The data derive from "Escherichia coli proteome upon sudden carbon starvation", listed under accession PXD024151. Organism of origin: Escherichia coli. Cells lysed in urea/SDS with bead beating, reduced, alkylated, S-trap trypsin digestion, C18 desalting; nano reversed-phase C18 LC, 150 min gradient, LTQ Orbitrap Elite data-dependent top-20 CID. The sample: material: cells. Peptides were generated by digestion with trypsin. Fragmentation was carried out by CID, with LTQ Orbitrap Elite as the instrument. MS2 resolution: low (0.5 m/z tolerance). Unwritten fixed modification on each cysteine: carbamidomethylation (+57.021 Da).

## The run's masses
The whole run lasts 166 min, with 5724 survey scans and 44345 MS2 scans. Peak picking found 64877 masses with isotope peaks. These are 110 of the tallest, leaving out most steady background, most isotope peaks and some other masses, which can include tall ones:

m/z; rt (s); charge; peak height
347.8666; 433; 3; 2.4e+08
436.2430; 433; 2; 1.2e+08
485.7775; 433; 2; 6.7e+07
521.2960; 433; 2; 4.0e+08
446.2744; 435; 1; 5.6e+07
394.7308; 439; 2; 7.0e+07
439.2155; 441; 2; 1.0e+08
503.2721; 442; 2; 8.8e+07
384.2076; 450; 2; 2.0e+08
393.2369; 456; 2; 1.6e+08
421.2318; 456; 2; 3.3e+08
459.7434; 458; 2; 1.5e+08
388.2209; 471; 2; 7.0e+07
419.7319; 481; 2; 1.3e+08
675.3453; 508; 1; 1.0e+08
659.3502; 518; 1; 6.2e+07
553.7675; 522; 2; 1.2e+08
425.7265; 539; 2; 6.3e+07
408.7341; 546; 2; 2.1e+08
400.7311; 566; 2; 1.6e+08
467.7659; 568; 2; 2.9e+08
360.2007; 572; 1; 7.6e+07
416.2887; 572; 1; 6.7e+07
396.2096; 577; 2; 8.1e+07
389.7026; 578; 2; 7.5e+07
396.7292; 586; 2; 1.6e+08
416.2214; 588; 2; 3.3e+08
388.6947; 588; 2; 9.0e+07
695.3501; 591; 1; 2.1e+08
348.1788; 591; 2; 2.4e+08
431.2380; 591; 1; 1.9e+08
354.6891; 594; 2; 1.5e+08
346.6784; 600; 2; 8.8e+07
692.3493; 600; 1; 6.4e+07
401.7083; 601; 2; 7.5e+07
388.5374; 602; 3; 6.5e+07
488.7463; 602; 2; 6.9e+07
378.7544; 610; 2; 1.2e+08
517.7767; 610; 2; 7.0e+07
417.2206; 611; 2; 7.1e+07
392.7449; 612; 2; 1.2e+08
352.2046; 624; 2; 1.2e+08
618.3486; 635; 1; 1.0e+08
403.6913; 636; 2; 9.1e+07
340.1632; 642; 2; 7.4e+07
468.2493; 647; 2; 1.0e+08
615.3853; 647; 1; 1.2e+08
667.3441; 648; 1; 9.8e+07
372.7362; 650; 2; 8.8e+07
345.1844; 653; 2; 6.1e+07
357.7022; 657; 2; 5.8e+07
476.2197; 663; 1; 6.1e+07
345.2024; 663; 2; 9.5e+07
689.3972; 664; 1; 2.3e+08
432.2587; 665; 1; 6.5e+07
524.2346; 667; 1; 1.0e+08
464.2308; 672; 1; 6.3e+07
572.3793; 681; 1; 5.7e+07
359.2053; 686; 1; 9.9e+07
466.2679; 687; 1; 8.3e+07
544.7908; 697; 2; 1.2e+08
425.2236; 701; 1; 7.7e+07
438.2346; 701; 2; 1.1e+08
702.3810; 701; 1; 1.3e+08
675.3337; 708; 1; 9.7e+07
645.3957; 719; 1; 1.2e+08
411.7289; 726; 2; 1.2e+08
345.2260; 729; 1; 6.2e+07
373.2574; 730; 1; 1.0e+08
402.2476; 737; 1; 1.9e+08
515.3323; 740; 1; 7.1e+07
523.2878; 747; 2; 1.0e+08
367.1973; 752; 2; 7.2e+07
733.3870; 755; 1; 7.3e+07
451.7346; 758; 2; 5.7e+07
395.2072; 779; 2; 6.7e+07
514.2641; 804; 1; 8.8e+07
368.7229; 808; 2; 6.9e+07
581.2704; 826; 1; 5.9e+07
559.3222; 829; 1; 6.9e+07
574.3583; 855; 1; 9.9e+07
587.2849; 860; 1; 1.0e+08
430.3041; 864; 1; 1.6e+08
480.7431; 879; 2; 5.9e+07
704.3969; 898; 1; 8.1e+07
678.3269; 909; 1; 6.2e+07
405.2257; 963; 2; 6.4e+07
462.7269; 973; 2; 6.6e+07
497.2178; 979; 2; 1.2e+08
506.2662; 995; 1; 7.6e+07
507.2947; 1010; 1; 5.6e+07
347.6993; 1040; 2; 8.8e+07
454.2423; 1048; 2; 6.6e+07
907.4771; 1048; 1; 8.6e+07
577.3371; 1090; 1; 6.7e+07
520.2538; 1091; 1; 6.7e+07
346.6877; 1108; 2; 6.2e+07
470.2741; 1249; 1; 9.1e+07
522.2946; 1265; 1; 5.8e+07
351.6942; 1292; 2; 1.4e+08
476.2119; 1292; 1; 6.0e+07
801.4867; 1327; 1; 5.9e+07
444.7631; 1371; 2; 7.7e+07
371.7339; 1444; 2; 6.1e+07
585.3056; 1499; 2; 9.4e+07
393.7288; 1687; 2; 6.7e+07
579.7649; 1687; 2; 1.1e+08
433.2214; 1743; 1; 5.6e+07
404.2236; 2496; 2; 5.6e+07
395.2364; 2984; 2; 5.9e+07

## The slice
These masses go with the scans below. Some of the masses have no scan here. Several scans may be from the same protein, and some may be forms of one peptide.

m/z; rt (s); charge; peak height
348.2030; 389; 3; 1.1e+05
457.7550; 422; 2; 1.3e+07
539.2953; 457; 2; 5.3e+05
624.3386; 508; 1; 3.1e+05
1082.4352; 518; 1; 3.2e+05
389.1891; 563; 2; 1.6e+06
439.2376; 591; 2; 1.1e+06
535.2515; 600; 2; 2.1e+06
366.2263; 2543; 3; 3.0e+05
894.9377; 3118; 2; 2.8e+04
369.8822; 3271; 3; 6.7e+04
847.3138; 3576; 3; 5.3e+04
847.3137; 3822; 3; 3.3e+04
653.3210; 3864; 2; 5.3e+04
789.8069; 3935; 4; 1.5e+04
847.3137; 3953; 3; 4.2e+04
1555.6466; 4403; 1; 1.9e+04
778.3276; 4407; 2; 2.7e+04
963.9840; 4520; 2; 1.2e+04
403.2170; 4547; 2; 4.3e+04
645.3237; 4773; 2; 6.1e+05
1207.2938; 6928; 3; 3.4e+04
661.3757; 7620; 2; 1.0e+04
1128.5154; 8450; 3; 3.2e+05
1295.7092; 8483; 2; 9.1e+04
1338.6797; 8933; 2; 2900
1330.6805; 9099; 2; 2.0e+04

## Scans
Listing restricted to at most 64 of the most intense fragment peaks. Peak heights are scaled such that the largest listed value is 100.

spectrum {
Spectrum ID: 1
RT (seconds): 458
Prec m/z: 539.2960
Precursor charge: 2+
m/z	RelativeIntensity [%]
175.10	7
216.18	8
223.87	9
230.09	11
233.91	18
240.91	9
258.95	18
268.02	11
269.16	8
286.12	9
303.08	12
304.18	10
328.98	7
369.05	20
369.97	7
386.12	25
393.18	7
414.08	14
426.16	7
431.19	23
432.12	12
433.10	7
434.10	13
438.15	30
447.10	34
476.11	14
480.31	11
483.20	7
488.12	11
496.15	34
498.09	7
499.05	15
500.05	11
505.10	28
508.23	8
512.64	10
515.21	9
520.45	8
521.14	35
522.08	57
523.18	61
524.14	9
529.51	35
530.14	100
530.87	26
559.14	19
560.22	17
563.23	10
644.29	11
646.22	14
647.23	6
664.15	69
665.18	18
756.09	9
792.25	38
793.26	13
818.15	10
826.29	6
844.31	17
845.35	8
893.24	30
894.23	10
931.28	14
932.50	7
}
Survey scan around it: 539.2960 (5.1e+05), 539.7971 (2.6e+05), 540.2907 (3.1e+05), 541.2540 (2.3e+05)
Annotation: 233.91 y2, 434.10 y4, 563.23 y5, 664.15 y6, 792.25 y7, 893.24 y8, 447.10 y8++, 496.15 y9++, 414.08 b4, 515.21 b5, 644.29 b6, 844.31 b8, 931.28 b9, 646.22 y6-H2O, 268.02 b3-H2O, 498.09 b5-NH3, 826.29 b8-H2O, 386.12 a4, 530.14 parent-H2O++, 665.18 y6 isotope, 793.26 y7 isotope, 845.35 b8 isotope, 894.23 y8 isotope
Proposed sequence: SPTKTETVSK (0.99)
Source protein: Class B acid phosphatase (aphA, P0AE22)

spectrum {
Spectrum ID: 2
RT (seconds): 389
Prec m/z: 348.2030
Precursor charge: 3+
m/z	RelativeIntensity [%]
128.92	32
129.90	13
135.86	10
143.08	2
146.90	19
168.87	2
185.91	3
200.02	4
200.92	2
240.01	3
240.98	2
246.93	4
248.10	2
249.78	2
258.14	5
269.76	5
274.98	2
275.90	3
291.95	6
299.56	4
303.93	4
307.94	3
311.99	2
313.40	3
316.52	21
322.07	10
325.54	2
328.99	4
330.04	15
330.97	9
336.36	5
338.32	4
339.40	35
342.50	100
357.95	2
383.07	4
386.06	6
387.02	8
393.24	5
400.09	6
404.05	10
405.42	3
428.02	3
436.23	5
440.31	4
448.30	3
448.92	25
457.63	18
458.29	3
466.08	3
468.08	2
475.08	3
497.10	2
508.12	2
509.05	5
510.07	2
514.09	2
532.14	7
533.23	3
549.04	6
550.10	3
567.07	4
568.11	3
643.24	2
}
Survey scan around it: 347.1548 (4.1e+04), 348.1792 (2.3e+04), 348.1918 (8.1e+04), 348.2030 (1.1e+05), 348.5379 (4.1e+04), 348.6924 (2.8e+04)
Annotation: 146.90 y1, 643.24 y6, 322.07 y6++, 457.63 y9++, 400.09 b4, 497.10 b5, 128.92 y1-H2O, 330.04 y3-NH3, 448.92 b9++ or y9-H2O++, 342.50 parent-H2O+++
Proposed sequence: KEAAPAKAEK (0.99)
Source protein: Bifunctional aldehyde-alcohol dehydrogenase AdhE (adhE, P0A9Q8)

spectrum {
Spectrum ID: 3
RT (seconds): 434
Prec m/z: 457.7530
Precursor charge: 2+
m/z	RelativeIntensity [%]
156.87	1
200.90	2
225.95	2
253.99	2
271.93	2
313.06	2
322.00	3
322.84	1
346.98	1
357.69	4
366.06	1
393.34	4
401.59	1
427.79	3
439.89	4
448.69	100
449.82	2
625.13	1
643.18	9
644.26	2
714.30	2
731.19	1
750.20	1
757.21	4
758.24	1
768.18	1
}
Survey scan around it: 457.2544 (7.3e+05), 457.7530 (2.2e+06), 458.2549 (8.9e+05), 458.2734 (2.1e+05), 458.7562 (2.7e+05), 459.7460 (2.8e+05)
Relative to scan 2, this peptide measures about 128.10 Da lighter. Recurring here: scan 2's y6 and y6++. Shifted by that mass, divided by the ion's charge: scan 2's y9++ to 393.34 (y8++ here).
Annotation: 346.98 y3, 643.18 y6, 322.00 y6++, 714.30 y7, 357.69 y7++, 393.34 y8++, 448.69 parent-H2O++, 644.26 y6 isotope
Proposed sequence: EAAPAKAEK (0.99)
Source protein: Bifunctional aldehyde-alcohol dehydrogenase AdhE (adhE, P0A9Q8)

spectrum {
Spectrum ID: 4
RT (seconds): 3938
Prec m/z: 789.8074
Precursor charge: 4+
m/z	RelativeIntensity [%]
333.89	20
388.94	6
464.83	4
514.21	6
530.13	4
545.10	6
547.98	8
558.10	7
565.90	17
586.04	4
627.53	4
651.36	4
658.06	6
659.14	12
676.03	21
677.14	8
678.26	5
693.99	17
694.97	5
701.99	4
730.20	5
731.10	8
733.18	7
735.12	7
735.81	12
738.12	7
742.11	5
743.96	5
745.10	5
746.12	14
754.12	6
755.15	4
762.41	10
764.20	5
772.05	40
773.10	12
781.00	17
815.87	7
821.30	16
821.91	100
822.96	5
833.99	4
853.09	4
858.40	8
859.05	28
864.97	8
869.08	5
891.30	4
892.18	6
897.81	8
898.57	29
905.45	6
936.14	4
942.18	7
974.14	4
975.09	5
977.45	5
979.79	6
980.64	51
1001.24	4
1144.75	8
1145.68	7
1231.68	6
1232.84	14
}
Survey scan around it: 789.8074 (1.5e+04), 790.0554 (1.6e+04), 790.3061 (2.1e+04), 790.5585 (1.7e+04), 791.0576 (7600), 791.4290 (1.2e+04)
Annotation: 514.21 y5, 738.12 y7, 745.10 y14++, 746.12 y21+++, 821.91 y23+++, 333.89 b3, 464.83 b4, 565.90 b5, 693.99 b6, 547.98 b5-H2O, 676.03 b6-H2O, 677.14 b6-H2O isotope, 694.97 b6 isotope
Proposed sequence: SMDMTQPEGEHSAHEGMEGMDMSHAESAH (0.99)
Source protein: Cytochrome bo(3) ubiquinol oxidase subunit 2 (cyoA, P0ABJ1)

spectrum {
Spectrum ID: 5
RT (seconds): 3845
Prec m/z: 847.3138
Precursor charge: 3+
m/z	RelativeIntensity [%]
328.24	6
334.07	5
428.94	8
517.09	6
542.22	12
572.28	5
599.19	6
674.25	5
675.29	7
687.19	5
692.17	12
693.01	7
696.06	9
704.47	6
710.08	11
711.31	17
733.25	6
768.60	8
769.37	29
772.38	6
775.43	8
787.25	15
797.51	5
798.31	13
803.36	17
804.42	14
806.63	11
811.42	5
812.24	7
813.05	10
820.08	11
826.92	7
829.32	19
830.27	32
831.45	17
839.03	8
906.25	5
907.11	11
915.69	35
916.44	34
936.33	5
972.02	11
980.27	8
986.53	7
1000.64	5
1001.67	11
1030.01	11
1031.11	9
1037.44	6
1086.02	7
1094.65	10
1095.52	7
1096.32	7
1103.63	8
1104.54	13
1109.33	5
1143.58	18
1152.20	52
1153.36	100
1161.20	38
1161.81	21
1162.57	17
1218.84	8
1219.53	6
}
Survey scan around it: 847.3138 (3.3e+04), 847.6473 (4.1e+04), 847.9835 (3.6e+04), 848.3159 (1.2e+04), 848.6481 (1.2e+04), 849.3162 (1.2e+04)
Annotation: 915.69 y17++, 980.27 y18++, 1161.20 y21++, 1152.20 b21++, 907.11 y17-H2O++, 692.17 b6-H2O, 1086.02 b20-H2O++, 1143.58 b21-H2O++, 710.08 y13++ or b6, 693.01 b6-H2O isotope
Proposed sequence: SMDM[Oxidation]TQPEGEHSAHEGMEGMDMS (0.55) or SM[Oxidation]DMTQPEGEHSAHEGMEGMDMS (0.45)
Localization is not certain.
Source protein: Cytochrome bo(3) ubiquinol oxidase subunit 2 (cyoA, P0ABJ1)

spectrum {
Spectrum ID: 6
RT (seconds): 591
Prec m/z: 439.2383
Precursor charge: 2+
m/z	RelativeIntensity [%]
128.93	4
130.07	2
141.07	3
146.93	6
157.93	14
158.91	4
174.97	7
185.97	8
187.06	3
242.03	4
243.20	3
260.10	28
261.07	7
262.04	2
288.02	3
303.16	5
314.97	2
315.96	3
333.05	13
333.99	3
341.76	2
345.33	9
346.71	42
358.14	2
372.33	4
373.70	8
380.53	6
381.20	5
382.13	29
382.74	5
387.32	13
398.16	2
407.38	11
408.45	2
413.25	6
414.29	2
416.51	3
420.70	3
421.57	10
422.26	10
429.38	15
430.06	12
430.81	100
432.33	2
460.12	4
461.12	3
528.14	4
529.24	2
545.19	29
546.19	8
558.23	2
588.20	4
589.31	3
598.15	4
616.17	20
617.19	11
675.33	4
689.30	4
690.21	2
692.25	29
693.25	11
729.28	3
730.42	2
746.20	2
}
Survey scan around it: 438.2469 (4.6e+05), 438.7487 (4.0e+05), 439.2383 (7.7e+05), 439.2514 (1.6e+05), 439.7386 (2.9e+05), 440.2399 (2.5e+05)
Annotation: 174.97 y1, 303.16 y2, 545.19 y4, 692.25 y5, 346.71 y5++, 382.13 y6++, 185.97 b2, 333.05 b3, 528.14 y4-NH3, 315.96 b3-NH3, 157.93 a2 or y1-NH3, 529.24 y4-NH3 isotope, 546.19 y4 isotope, 693.25 y5 isotope
Proposed sequence: NAFNQKR (0.99)
Source protein: 1,4-dihydroxy-2-naphthoyl-CoA synthase (menB, P0ABU0)

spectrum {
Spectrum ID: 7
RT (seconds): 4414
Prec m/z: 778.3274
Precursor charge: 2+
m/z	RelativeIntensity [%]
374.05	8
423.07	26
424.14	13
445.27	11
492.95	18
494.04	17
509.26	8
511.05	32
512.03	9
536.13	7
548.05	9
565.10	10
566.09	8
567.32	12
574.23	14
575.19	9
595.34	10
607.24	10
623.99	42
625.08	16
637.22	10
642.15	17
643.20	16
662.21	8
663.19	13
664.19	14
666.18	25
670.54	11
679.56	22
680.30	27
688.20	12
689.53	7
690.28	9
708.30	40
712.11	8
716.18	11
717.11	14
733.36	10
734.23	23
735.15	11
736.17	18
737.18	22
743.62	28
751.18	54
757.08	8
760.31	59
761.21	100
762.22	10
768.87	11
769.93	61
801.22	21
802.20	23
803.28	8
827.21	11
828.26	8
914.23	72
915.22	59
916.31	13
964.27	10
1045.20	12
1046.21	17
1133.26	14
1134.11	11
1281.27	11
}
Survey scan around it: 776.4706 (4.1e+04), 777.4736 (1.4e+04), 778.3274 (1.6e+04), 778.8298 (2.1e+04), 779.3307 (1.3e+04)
Annotation: 423.07 y3, 565.10 y5, 827.21 y7, 914.23 y8, 511.05 b5, 642.15 b6, 1133.26 b11, 712.11 y6 or b7-NH3, 1045.20 y9 or b10-NH3, 512.03 b5 isotope, 1134.11 b11 isotope
Proposed sequence: [Gln->pyro-Glu]-QSPNTMSDM[Oxidation]AAFEK (0.98)
Source protein: Cytochrome bo(3) ubiquinol oxidase subunit 2 (cyoA, P0ABJ1)

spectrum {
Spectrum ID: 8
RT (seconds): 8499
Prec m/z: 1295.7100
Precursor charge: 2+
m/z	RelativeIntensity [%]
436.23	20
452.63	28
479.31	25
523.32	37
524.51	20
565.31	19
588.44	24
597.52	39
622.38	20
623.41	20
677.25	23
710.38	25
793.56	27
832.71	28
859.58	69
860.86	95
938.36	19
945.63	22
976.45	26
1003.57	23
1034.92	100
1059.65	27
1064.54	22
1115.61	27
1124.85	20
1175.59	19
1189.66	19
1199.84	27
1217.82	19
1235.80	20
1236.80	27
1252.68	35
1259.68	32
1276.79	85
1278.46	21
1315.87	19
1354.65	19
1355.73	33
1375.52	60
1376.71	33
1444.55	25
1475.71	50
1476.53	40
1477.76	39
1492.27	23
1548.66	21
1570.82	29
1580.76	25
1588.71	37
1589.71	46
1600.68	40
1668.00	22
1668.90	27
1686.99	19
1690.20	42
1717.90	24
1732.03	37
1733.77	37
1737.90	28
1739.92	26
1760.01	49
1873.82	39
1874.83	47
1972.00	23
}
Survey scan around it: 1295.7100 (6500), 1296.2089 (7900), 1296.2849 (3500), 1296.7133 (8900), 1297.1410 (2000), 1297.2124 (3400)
Annotation: 588.44 y6, 859.58 y9, 1475.71 y15, 1588.71 y16, 1873.82 y19, 1034.92 y21++, 523.32 b5, 1115.61 b11, 1315.87 b13, 1732.03 b17, 945.63 b19++, 1570.82 y16-H2O, 1199.84 b12-NH3, 1476.53 y15 isotope, 1589.71 y16 isotope, 1874.83 y19 isotope
Proposed sequence: [Gln->pyro-Glu]-QKVALPPDAVLTVTLSDASLADAPSK (0.90)
Source protein: Uncharacterized lipoprotein YbaY (ybaY, P77717)

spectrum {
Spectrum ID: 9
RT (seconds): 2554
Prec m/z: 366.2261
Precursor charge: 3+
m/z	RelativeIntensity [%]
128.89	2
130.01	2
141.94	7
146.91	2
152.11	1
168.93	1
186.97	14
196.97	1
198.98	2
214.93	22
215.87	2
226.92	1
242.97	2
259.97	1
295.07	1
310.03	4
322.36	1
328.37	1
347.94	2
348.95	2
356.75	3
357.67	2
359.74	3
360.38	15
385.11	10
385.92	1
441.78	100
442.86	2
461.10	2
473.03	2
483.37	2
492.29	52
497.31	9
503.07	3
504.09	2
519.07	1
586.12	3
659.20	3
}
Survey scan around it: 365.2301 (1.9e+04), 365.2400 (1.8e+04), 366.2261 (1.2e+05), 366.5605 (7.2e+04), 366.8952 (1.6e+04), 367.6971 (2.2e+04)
Annotation: 441.78 y7++, 492.29 y8++, 214.93 b2, 186.97 a2, 385.11 y6++ or y3-NH3, 360.38 parent-H2O+++
Proposed sequence: ITINRPQVR (0.95)
Source protein: 1,4-dihydroxy-2-naphthoyl-CoA synthase (menB, P0ABU0)

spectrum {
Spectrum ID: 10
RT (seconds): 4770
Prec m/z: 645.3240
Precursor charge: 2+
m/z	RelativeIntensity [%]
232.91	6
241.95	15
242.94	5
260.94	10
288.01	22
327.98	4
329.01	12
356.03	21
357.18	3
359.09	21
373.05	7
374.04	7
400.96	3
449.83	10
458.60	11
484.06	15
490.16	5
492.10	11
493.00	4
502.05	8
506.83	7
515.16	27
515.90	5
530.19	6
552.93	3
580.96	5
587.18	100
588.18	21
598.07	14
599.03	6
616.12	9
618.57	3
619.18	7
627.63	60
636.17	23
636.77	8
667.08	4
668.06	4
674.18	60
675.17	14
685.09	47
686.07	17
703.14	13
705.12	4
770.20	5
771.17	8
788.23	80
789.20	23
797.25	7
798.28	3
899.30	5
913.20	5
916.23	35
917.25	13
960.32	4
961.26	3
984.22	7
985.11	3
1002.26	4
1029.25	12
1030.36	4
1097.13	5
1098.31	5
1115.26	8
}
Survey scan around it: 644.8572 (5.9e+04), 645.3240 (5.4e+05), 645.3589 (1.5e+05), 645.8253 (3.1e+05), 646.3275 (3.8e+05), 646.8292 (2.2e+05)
Annotation: 288.01 y2, 359.09 y3, 490.16 y4, 587.18 y5, 674.18 y6, 788.23 y7, 916.23 y8, 458.60 y8++, 1029.25 y9, 515.16 y9++, 260.94 b2, 374.04 b3, 502.05 b4, 616.12 b5, 703.14 b6, 1002.26 b9, 1115.26 b10, 770.20 y7-H2O, 771.17 y7-NH3, 899.30 y8-NH3, 356.03 b3-H2O, 484.06 b4-H2O, 598.07 b5-H2O, 685.09 b6-H2O, 913.20 b8-H2O, 984.22 b9-H2O, 1098.31 b10-NH3, 232.91 a2, 636.17 parent-H2O++, 357.18 b3-H2O isotope, 588.18 y5 isotope, 675.17 y6 isotope, 686.07 b6-H2O isotope, 789.20 y7 isotope, 917.25 y8 isotope, 985.11 b9-H2O isotope, 1030.36 y9 isotope
Proposed sequence: EMLQNSPMALR (0.99)
Source protein: 1,4-dihydroxy-2-naphthoyl-CoA synthase (menB, P0ABU0)

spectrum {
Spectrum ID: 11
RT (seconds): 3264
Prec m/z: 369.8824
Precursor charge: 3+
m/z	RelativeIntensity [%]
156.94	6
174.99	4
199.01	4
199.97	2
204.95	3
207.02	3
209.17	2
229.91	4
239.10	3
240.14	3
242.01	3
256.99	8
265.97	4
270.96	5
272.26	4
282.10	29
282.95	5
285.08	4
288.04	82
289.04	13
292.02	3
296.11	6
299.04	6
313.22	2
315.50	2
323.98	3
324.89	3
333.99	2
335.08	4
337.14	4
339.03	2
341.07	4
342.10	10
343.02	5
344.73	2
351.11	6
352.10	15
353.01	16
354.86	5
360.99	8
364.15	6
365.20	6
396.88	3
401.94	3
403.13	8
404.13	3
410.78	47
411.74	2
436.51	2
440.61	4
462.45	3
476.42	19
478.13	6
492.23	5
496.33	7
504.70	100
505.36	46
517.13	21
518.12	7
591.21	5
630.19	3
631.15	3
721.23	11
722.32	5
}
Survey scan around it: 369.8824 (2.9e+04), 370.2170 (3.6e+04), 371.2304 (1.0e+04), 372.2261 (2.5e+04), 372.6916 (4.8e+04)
Annotation: 174.99 y1, 288.04 y2, 403.13 y3, 517.13 y4, 630.19 y5, 476.42 y8++, 504.70 y9++, 156.94 b2, 478.13 b5, 591.21 b6, 353.01 b7++, 410.78 b8++, 518.12 y4 isotope
Proposed sequence: VGAHIINDIR (0.99)
Source protein: Dihydropteroate synthase (folP, P0AC13)

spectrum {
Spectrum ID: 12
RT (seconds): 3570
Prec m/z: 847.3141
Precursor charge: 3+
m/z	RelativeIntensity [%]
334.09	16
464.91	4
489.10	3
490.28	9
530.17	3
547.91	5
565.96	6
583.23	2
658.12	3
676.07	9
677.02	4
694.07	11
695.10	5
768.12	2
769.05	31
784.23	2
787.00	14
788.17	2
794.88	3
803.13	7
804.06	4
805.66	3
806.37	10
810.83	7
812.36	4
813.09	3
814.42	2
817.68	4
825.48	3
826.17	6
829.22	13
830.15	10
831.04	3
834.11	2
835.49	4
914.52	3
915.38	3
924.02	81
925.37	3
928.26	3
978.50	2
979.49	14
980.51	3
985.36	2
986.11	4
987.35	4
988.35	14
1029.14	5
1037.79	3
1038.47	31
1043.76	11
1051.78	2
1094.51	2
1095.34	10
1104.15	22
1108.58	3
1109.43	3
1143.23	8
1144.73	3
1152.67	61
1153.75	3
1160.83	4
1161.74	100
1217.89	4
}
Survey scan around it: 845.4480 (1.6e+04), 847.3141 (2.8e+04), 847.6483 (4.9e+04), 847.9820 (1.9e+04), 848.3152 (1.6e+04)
Annotation: 810.83 y15++, 924.02 y17++, 988.35 y18++, 1038.47 y19++, 1104.15 y20++, 1161.74 y21++, 334.09 b3, 565.96 b5, 694.07 b6, 1152.67 b21++, 676.07 b6-H2O, 806.37 b22-H2O+++, 695.10 b6 isotope
Proposed sequence: SMDMTQPEGEHSAHEGM[Oxidation]EGMDMS (0.45) or SMDMTQPEGEHSAHEGMEGM[Oxidation]DMS (0.45) or SMDMTQPEGEHSAHEGMEGMDM[Oxidation]S (0.10)
Localization is not certain.
Source protein: Cytochrome bo(3) ubiquinol oxidase subunit 2 (cyoA, P0ABJ1)

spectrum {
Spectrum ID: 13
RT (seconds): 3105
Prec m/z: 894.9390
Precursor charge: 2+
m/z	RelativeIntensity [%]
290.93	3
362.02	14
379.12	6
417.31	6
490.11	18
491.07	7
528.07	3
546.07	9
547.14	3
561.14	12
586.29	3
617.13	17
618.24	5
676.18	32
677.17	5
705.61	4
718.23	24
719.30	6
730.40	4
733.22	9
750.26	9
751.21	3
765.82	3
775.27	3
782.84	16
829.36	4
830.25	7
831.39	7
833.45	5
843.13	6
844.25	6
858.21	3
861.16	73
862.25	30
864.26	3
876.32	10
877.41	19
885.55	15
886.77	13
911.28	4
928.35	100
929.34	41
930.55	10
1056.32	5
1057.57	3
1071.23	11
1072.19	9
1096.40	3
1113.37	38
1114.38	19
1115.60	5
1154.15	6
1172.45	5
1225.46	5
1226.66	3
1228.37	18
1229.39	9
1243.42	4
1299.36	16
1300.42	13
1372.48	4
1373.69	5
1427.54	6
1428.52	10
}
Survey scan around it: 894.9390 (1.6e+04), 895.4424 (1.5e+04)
Annotation: 546.07 y4, 617.13 y5, 718.23 y6, 928.35 y8, 1056.32 y9, 1113.37 y10, 1228.37 y11, 1299.36 y12, 1427.54 y13, 782.84 y14++, 362.02 b3, 490.11 b4, 561.14 b5, 676.18 b6, 733.22 b7, 861.16 b8, 1071.23 b10, 1172.45 b11, 1243.42 b12, 1372.48 b13, 528.07 y4-H2O, 911.28 y8-NH3, 1096.40 y10-NH3, 843.13 b8-H2O, 1225.46 b12-H2O, 885.55 parent-H2O++, 491.07 b4 isotope, 547.14 y4 isotope, 618.24 y5 isotope, 677.17 b6 isotope, 719.30 y6 isotope, 862.25 b8 isotope, 929.34 y8 isotope, 1072.19 b10 isotope, 1114.38 y10 isotope, 1229.39 y11 isotope, 1300.42 y12 isotope
Proposed sequence: [Gln->pyro-Glu]-QIHQADGQPLTAEQNR (0.99)
Source protein: Miniconductance mechanosensitive channel MscM (mscM, P39285)

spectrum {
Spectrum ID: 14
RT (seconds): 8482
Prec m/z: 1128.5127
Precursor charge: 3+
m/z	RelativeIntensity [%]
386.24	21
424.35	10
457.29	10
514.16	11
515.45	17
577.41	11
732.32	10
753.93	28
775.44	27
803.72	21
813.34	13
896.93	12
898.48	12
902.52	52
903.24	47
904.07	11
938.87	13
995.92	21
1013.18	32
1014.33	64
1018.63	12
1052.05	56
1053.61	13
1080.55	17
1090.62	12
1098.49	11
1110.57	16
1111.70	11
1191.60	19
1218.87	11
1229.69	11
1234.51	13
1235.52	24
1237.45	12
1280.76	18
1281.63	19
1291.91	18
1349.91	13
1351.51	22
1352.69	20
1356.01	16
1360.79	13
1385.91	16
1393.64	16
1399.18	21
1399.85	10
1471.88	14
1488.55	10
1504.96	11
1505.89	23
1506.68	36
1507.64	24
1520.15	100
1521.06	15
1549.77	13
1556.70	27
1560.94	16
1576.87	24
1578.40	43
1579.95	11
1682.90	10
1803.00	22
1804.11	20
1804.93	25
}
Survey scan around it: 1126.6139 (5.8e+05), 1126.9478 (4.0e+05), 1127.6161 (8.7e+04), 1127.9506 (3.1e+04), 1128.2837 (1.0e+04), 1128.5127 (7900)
Annotation: 386.24 y3, 457.29 y4, 514.16 y5, 775.44 y7, 903.24 y8, 1018.63 y9, 1280.76 y11, 1351.51 y12, 898.48 y16++, 1218.87 y22++, 1291.91 y23++, 1349.91 y24++, 1052.05 b20++, 1682.90 b16-H2O or y15, 904.07 y8 isotope, 1352.69 y12 isotope
Proposed sequence: EAGVQEADFLANVDKLSEDAFDDQCTGANPR picked at isotope +1 (0.60) or EAGVQEADFLAN[Deamidated]VDKLSEDAFDDQCTGANPR (0.15) or EAGVQ[Deamidated]EADFLANVDKLSEDAFDDQCTGANPR (0.10) or anything else (0.15)
Source protein: Bifunctional aldehyde-alcohol dehydrogenase AdhE (adhE, P0A9Q8), if the peptide is right

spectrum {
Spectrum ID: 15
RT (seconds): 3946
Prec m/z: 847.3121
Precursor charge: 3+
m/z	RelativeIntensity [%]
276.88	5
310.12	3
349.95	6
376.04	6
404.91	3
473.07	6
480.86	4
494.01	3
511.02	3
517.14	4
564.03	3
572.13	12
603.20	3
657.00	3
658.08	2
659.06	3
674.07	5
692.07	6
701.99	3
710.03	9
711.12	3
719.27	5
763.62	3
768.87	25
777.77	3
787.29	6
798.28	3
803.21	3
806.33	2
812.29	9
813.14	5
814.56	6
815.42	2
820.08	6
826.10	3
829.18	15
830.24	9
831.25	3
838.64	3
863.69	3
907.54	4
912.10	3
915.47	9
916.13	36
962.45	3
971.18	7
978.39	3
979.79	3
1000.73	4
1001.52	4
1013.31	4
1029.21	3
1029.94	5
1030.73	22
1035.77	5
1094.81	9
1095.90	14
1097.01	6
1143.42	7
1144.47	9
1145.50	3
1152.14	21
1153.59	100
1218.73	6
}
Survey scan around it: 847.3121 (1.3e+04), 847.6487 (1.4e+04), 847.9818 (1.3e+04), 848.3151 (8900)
Annotation: 916.13 y17++, 1030.73 y19++, 1095.90 y20++, 1153.59 y21++, 777.77 b14++, 1094.81 b20++, 1152.14 b21++, 710.03 y13++ or b6, 768.87 b14-H2O++ or b21+++, 812.29 b22+++ or y22-H2O+++
Proposed sequence: SM[Oxidation]DMTQPEGEHSAHEGMEGMDMS (0.98)
Source protein: Cytochrome bo(3) ubiquinol oxidase subunit 2 (cyoA, P0ABJ1)

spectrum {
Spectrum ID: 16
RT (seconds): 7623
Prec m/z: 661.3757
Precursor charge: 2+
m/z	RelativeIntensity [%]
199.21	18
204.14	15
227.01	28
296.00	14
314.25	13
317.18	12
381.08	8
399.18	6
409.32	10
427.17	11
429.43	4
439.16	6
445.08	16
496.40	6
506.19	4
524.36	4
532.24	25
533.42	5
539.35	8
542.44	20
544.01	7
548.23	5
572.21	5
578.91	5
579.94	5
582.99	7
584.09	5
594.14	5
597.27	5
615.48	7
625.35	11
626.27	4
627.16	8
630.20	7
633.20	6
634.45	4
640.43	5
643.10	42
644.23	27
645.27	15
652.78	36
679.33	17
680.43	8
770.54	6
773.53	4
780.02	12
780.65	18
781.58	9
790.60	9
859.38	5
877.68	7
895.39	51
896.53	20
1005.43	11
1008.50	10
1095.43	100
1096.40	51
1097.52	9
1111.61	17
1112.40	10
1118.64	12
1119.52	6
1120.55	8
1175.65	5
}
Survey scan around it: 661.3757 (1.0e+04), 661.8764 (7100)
Annotation: 204.14 y2, 317.18 y3, 445.08 y4, 532.24 y5, 679.33 y6, 895.39 y8, 1008.50 y9, 1095.43 y10, 548.23 y10++, 227.01 b2, 314.25 b3, 427.17 b4, 542.44 b5, 643.10 b6, 790.60 b7, 1005.43 b9, 1118.64 b10, 1175.65 b11, 539.35 y10-H2O++, 296.00 b3-H2O, 409.32 b4-H2O, 524.36 b5-H2O, 625.35 b6-H2O, 859.38 b8-H2O, 199.21 a2, 399.18 a4, 652.78 parent-H2O++, 533.42 y5 isotope, 626.27 b6-H2O isotope, 680.43 y6 isotope, 896.53 y8 isotope, 1096.40 y10 isotope, 1119.52 b10 isotope
Proposed sequence: LISLDTFSQLGK (0.99)
Source protein: Miniconductance mechanosensitive channel MscM (mscM, P39285)

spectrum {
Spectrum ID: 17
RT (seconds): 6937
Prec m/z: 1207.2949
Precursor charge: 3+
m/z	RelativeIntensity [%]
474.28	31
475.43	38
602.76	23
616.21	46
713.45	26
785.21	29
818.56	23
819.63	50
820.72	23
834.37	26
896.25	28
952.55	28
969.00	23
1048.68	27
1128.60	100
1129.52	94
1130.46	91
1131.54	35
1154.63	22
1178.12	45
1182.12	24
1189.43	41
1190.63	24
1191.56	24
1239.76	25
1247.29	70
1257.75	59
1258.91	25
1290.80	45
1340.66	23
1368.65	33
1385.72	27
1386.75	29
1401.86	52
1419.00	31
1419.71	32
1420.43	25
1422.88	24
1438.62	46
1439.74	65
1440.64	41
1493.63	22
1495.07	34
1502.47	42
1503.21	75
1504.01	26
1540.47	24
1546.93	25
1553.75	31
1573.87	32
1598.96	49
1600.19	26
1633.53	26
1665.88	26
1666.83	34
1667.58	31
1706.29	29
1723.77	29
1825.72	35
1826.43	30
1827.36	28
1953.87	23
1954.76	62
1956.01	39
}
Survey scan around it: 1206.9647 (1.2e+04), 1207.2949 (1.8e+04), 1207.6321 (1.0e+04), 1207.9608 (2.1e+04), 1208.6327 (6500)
Annotation: 474.28 y3, 818.56 y7, 1129.52 y10, 1257.75 y11, 1385.72 y12, 1666.83 y15, 834.37 y15++, 1419.00 y27++, 1503.21 y29++, 1553.75 y30++, 616.21 b6, 952.55 b10, 1438.62 b15, 1825.72 b19, 1953.87 b20, 1182.12 b24++, 1401.86 b28++, 1573.87 b32++, 1723.77 b34++, 1368.65 y12-NH3, 1493.63 y29-H2O++, 1258.91 y11 isotope, 1386.75 y12 isotope
Proposed sequence: SADIQTPAPAANTSISATQQPAIQQPN[Deamidated]VSGTVWIR (0.50) or SADIQTPAPAANTSISATQQPAIQQ[Deamidated]PNVSGTVWIR (0.35) or anything else (0.15)
Localization is not certain.
Source protein: Uncharacterized lipoprotein YbaY (ybaY, P77717)

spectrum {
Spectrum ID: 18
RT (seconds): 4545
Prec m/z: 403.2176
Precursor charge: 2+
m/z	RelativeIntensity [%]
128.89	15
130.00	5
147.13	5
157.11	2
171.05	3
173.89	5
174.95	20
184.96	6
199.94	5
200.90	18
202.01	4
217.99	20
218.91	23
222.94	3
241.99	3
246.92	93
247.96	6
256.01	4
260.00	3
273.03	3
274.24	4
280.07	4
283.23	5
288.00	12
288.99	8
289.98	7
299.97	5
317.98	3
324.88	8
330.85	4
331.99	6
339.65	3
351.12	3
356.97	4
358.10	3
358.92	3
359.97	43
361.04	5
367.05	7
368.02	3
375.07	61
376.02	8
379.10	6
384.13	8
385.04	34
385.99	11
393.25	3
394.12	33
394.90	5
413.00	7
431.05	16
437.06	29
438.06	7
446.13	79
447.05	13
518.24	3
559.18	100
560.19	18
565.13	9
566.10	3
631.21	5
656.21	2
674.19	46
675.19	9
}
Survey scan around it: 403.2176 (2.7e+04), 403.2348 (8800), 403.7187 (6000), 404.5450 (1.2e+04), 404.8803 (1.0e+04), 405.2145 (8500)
Annotation: 174.95 y1, 288.00 y2, 375.07 y3, 446.13 y4, 559.18 y5, 674.19 y6, 246.92 b2, 359.97 b3, 431.05 b4, 631.21 b6, 656.21 y6-H2O, 413.00 b4-H2O, 218.91 a2, 331.99 a3, 394.12 parent-H2O++, 361.04 b3 isotope, 376.02 y3 isotope, 447.05 y4 isotope, 560.19 y5 isotope, 675.19 y6 isotope
Proposed sequence: MDLASLR (0.98)
Source protein: Endonuclease V (nfi, P68741)

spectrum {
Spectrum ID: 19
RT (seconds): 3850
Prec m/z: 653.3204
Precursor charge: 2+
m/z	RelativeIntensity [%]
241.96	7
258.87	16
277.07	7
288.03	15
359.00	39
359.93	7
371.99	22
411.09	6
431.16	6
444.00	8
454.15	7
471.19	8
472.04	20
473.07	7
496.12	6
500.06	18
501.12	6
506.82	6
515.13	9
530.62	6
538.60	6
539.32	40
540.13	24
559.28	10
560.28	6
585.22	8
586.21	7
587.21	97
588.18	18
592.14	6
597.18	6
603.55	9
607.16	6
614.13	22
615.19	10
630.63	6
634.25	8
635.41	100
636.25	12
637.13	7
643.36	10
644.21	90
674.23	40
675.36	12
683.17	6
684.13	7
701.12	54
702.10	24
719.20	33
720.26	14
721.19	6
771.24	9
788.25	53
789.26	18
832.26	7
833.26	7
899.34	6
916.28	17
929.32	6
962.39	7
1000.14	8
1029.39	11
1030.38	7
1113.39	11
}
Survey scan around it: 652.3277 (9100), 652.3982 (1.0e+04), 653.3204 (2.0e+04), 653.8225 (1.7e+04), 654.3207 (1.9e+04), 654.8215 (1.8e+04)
Compared with scan 10, this peptide measures about 15.99 Da heavier. The peaks in common include that scan's y2, y3, y5, y6, y7, y8, y9 and y9++. Shifted by that mass: scan 10's b2 to 277.07, b6 to 719.20.
Annotation: 288.03 y2, 359.00 y3, 587.21 y5, 674.23 y6, 788.25 y7, 916.28 y8, 1029.39 y9, 515.13 y9++, 277.07 b2, 719.20 b6, 472.04 y4-H2O, 771.24 y7-NH3, 899.34 y8-NH3, 258.87 b2-H2O, 371.99 b3-H2O, 500.06 b4-H2O, 614.13 b5-H2O, 701.12 b6-H2O, 929.32 b8-H2O, 1113.39 b10-H2O, 644.21 parent-H2O++, 359.93 y3 isotope, 588.18 y5 isotope, 615.19 b5-H2O isotope, 675.36 y6 isotope, 720.26 b6 isotope, 789.26 y7 isotope, 1030.38 y9 isotope
Proposed sequence: EM[Oxidation]LQNSPMALR (0.99)
Source protein: 1,4-dihydroxy-2-naphthoyl-CoA synthase (menB, P0ABU0)

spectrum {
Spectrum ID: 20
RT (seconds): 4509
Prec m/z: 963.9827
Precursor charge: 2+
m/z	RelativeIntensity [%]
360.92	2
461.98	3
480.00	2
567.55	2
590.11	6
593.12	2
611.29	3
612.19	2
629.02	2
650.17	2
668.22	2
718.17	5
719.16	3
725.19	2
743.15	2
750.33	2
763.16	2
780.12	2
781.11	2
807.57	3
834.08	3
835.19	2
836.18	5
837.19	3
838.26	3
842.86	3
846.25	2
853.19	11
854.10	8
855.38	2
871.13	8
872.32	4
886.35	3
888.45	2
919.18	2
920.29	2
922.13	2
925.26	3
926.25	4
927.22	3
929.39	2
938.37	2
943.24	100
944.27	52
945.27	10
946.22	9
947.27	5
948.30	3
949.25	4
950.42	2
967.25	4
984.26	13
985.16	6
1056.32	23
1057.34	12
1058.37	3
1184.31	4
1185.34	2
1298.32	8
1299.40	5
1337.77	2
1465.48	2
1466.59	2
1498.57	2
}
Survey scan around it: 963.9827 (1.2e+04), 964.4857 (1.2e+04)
Annotation: 461.98 y4, 590.11 y5, 718.17 y6, 846.25 y7, 943.24 y8, 1056.32 y9, 1184.31 y10, 1298.32 y11, 842.86 y15++, 629.02 b6, 743.15 b7, 871.13 b8, 984.26 b9, 1465.48 b13, 925.26 y8-H2O, 926.25 y8-NH3, 725.19 b7-H2O, 853.19 b8-H2O, 967.25 b9-NH3, 719.16 y6 isotope, 872.32 b8 isotope, 944.27 y8 isotope, 985.16 b9 isotope, 1057.34 y9 isotope, 1185.34 y10 isotope, 1299.40 y11 isotope
Proposed sequence: EIADSLNQLPQQQTDAR (0.99)
Source protein: Miniconductance mechanosensitive channel MscM (mscM, P39285)

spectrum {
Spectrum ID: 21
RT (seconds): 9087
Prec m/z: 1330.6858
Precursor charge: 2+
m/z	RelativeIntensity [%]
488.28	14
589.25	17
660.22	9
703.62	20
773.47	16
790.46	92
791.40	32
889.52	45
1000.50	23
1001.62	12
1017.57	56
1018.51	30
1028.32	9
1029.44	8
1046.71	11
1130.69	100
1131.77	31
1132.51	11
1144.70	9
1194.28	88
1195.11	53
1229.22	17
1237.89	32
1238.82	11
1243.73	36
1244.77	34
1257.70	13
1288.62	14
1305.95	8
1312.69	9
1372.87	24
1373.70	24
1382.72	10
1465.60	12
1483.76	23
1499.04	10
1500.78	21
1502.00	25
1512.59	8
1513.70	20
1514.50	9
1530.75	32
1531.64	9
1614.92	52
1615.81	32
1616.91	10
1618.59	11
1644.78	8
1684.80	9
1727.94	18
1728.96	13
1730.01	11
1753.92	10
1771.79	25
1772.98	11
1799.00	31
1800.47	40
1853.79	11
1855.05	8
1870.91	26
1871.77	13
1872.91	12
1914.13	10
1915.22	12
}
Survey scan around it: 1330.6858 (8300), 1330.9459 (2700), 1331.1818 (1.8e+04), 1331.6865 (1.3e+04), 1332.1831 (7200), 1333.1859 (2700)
Annotation: 488.28 y4, 790.46 y7, 889.52 y8, 1017.57 y9, 1130.69 y10, 1243.73 y11, 1372.87 y12, 1500.78 y13, 1614.92 y14, 1727.94 y15, 1799.00 y16, 1914.13 y17, 1194.28 y22++, 1237.89 y23++, 1288.62 b13, 1530.75 b15, 1771.79 b17, 1870.91 b18, 773.47 y7-NH3, 1000.50 y9-NH3, 1513.70 b15-NH3, 1753.92 b17-H2O, 1132.51 a12, 791.40 y7 isotope, 1001.62 y9-NH3 isotope, 1131.77 y10 isotope, 1244.77 y11 isotope, 1373.70 y12 isotope, 1514.50 b15-NH3 isotope, 1531.64 b15 isotope, 1615.81 y14 isotope, 1728.96 y15 isotope, 1772.98 b17 isotope, 1871.77 b18 isotope, 1915.22 y17 isotope
Proposed sequence: SVSPGMSTDALNQEILQVSSQLLDK (0.99)
Source protein: Miniconductance mechanosensitive channel MscM (mscM, P39285)

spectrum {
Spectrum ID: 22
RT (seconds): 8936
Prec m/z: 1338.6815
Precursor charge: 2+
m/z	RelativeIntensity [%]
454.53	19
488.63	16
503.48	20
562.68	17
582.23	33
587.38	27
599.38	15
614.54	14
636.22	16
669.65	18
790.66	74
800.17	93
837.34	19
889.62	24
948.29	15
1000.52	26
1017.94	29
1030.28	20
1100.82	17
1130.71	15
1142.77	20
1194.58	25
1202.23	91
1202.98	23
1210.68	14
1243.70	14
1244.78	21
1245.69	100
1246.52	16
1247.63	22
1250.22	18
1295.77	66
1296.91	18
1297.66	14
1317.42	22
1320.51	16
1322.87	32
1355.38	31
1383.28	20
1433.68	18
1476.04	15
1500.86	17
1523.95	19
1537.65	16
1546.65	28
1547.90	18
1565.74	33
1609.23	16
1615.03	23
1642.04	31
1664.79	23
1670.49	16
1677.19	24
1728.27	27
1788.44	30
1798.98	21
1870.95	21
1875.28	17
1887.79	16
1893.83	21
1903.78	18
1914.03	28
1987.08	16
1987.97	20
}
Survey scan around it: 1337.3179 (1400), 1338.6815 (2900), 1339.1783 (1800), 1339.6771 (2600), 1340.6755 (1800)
Relative to scan 21, this peptide measures about 15.99 Da heavier. Shared peaks include scan 21's y8, y10, y11, y13, y14, y15, y16 and y17. Moved by the same mass, divided by the ion's charge: that scan's b15 to 1546.65, y22++ to 1202.23, y23++ to 1245.69.
Annotation: 488.63 y4, 790.66 y7, 889.62 y8, 1130.71 y10, 1243.70 y11, 1500.86 y13, 1615.03 y14, 1728.27 y15, 1798.98 y16, 1914.03 y17, 1202.23 y22++, 1245.69 y23++, 1433.68 b14, 1546.65 b15, 599.38 y5-NH3, 1642.04 b16-H2O
Proposed sequence: SVSPGM[Oxidation]STDALNQEILQVSSQLLDK (0.98)
Source protein: Miniconductance mechanosensitive channel MscM (mscM, P39285)

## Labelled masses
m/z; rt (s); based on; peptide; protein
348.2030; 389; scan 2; KEAAPAKAEK; adhE
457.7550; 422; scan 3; EAAPAKAEK; adhE
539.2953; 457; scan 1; SPTKTETVSK; aphA
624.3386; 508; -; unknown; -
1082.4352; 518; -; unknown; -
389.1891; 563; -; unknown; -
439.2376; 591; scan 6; NAFNQKR; menB
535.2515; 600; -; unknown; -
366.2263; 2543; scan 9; ITINRPQVR; menB
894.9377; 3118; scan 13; [Gln->pyro-Glu]-QIHQADGQPLTAEQNR; mscM
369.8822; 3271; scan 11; VGAHIINDIR; folP
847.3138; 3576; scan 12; SMDMTQPEGEHSAHEGM[Oxidation]EGMDMS (site uncertain); cyoA
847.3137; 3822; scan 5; SMDM[Oxidation]TQPEGEHSAHEGMEGMDMS (site uncertain); cyoA
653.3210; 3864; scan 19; EM[Oxidation]LQNSPMALR; menB
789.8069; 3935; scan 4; SMDMTQPEGEHSAHEGMEGMDMSHAESAH; cyoA
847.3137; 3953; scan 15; SM[Oxidation]DMTQPEGEHSAHEGMEGMDMS; cyoA
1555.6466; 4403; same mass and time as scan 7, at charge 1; [Gln->pyro-Glu]-QSPNTMSDM[Oxidation]AAFEK; cyoA
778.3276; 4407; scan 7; [Gln->pyro-Glu]-QSPNTMSDM[Oxidation]AAFEK; cyoA
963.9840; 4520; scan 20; EIADSLNQLPQQQTDAR; mscM
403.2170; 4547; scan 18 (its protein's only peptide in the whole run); MDLASLR; nfi (rests on one peptide)
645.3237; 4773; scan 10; EMLQNSPMALR; menB
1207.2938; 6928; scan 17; SADIQTPAPAANTSISATQQPAIQQPN[Deamidated]VSGTVWIR (site uncertain); ybaY
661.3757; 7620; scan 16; LISLDTFSQLGK; mscM
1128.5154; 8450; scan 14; EAGVQEADFLANVDKLSEDAFDDQCTGANPR picked at isotope +1 (uncertain); adhE, if the peptide is right
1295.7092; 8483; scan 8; [Gln->pyro-Glu]-QKVALPPDAVLTVTLSDASLADAPSK; ybaY
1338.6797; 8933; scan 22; SVSPGM[Oxidation]STDALNQEILQVSSQLLDK; mscM
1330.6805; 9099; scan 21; SVSPGMSTDALNQEILQVSSQLLDK; mscM

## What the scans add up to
- Scans 2 and 3: 2 peptides of Bifunctional aldehyde-alcohol dehydrogenase AdhE (adhE, P0A9Q8). These scans cover residues 876-885 of its 891 residues. Scan 14 may belong here too.
- Scans 4, 5, 7, 12 and 15: 3 peptides of Cytochrome bo(3) ubiquinol oxidase subunit 2 (cyoA, P0ABJ1). These scans cover residues 240-253 and 287-315 of its 315 residues.
- Scans 6, 9, 10 and 19: 3 peptides of 1,4-dihydroxy-2-naphthoyl-CoA synthase (menB, P0ABU0). These scans cover residues 37-45, 220-230 and 268-274 of its 285 residues.
- Scans 8 and 17: 2 peptides of Uncharacterized lipoprotein YbaY (ybaY, P77717). These scans cover residues 23-83 of its 190 residues.
- Scans 13, 16, 20, 21 and 22: 4 peptides of Miniconductance mechanosensitive channel MscM (mscM, P39285). These scans cover residues 96-120, 133-149, 362-377 and 453-464 of its 1107 residues.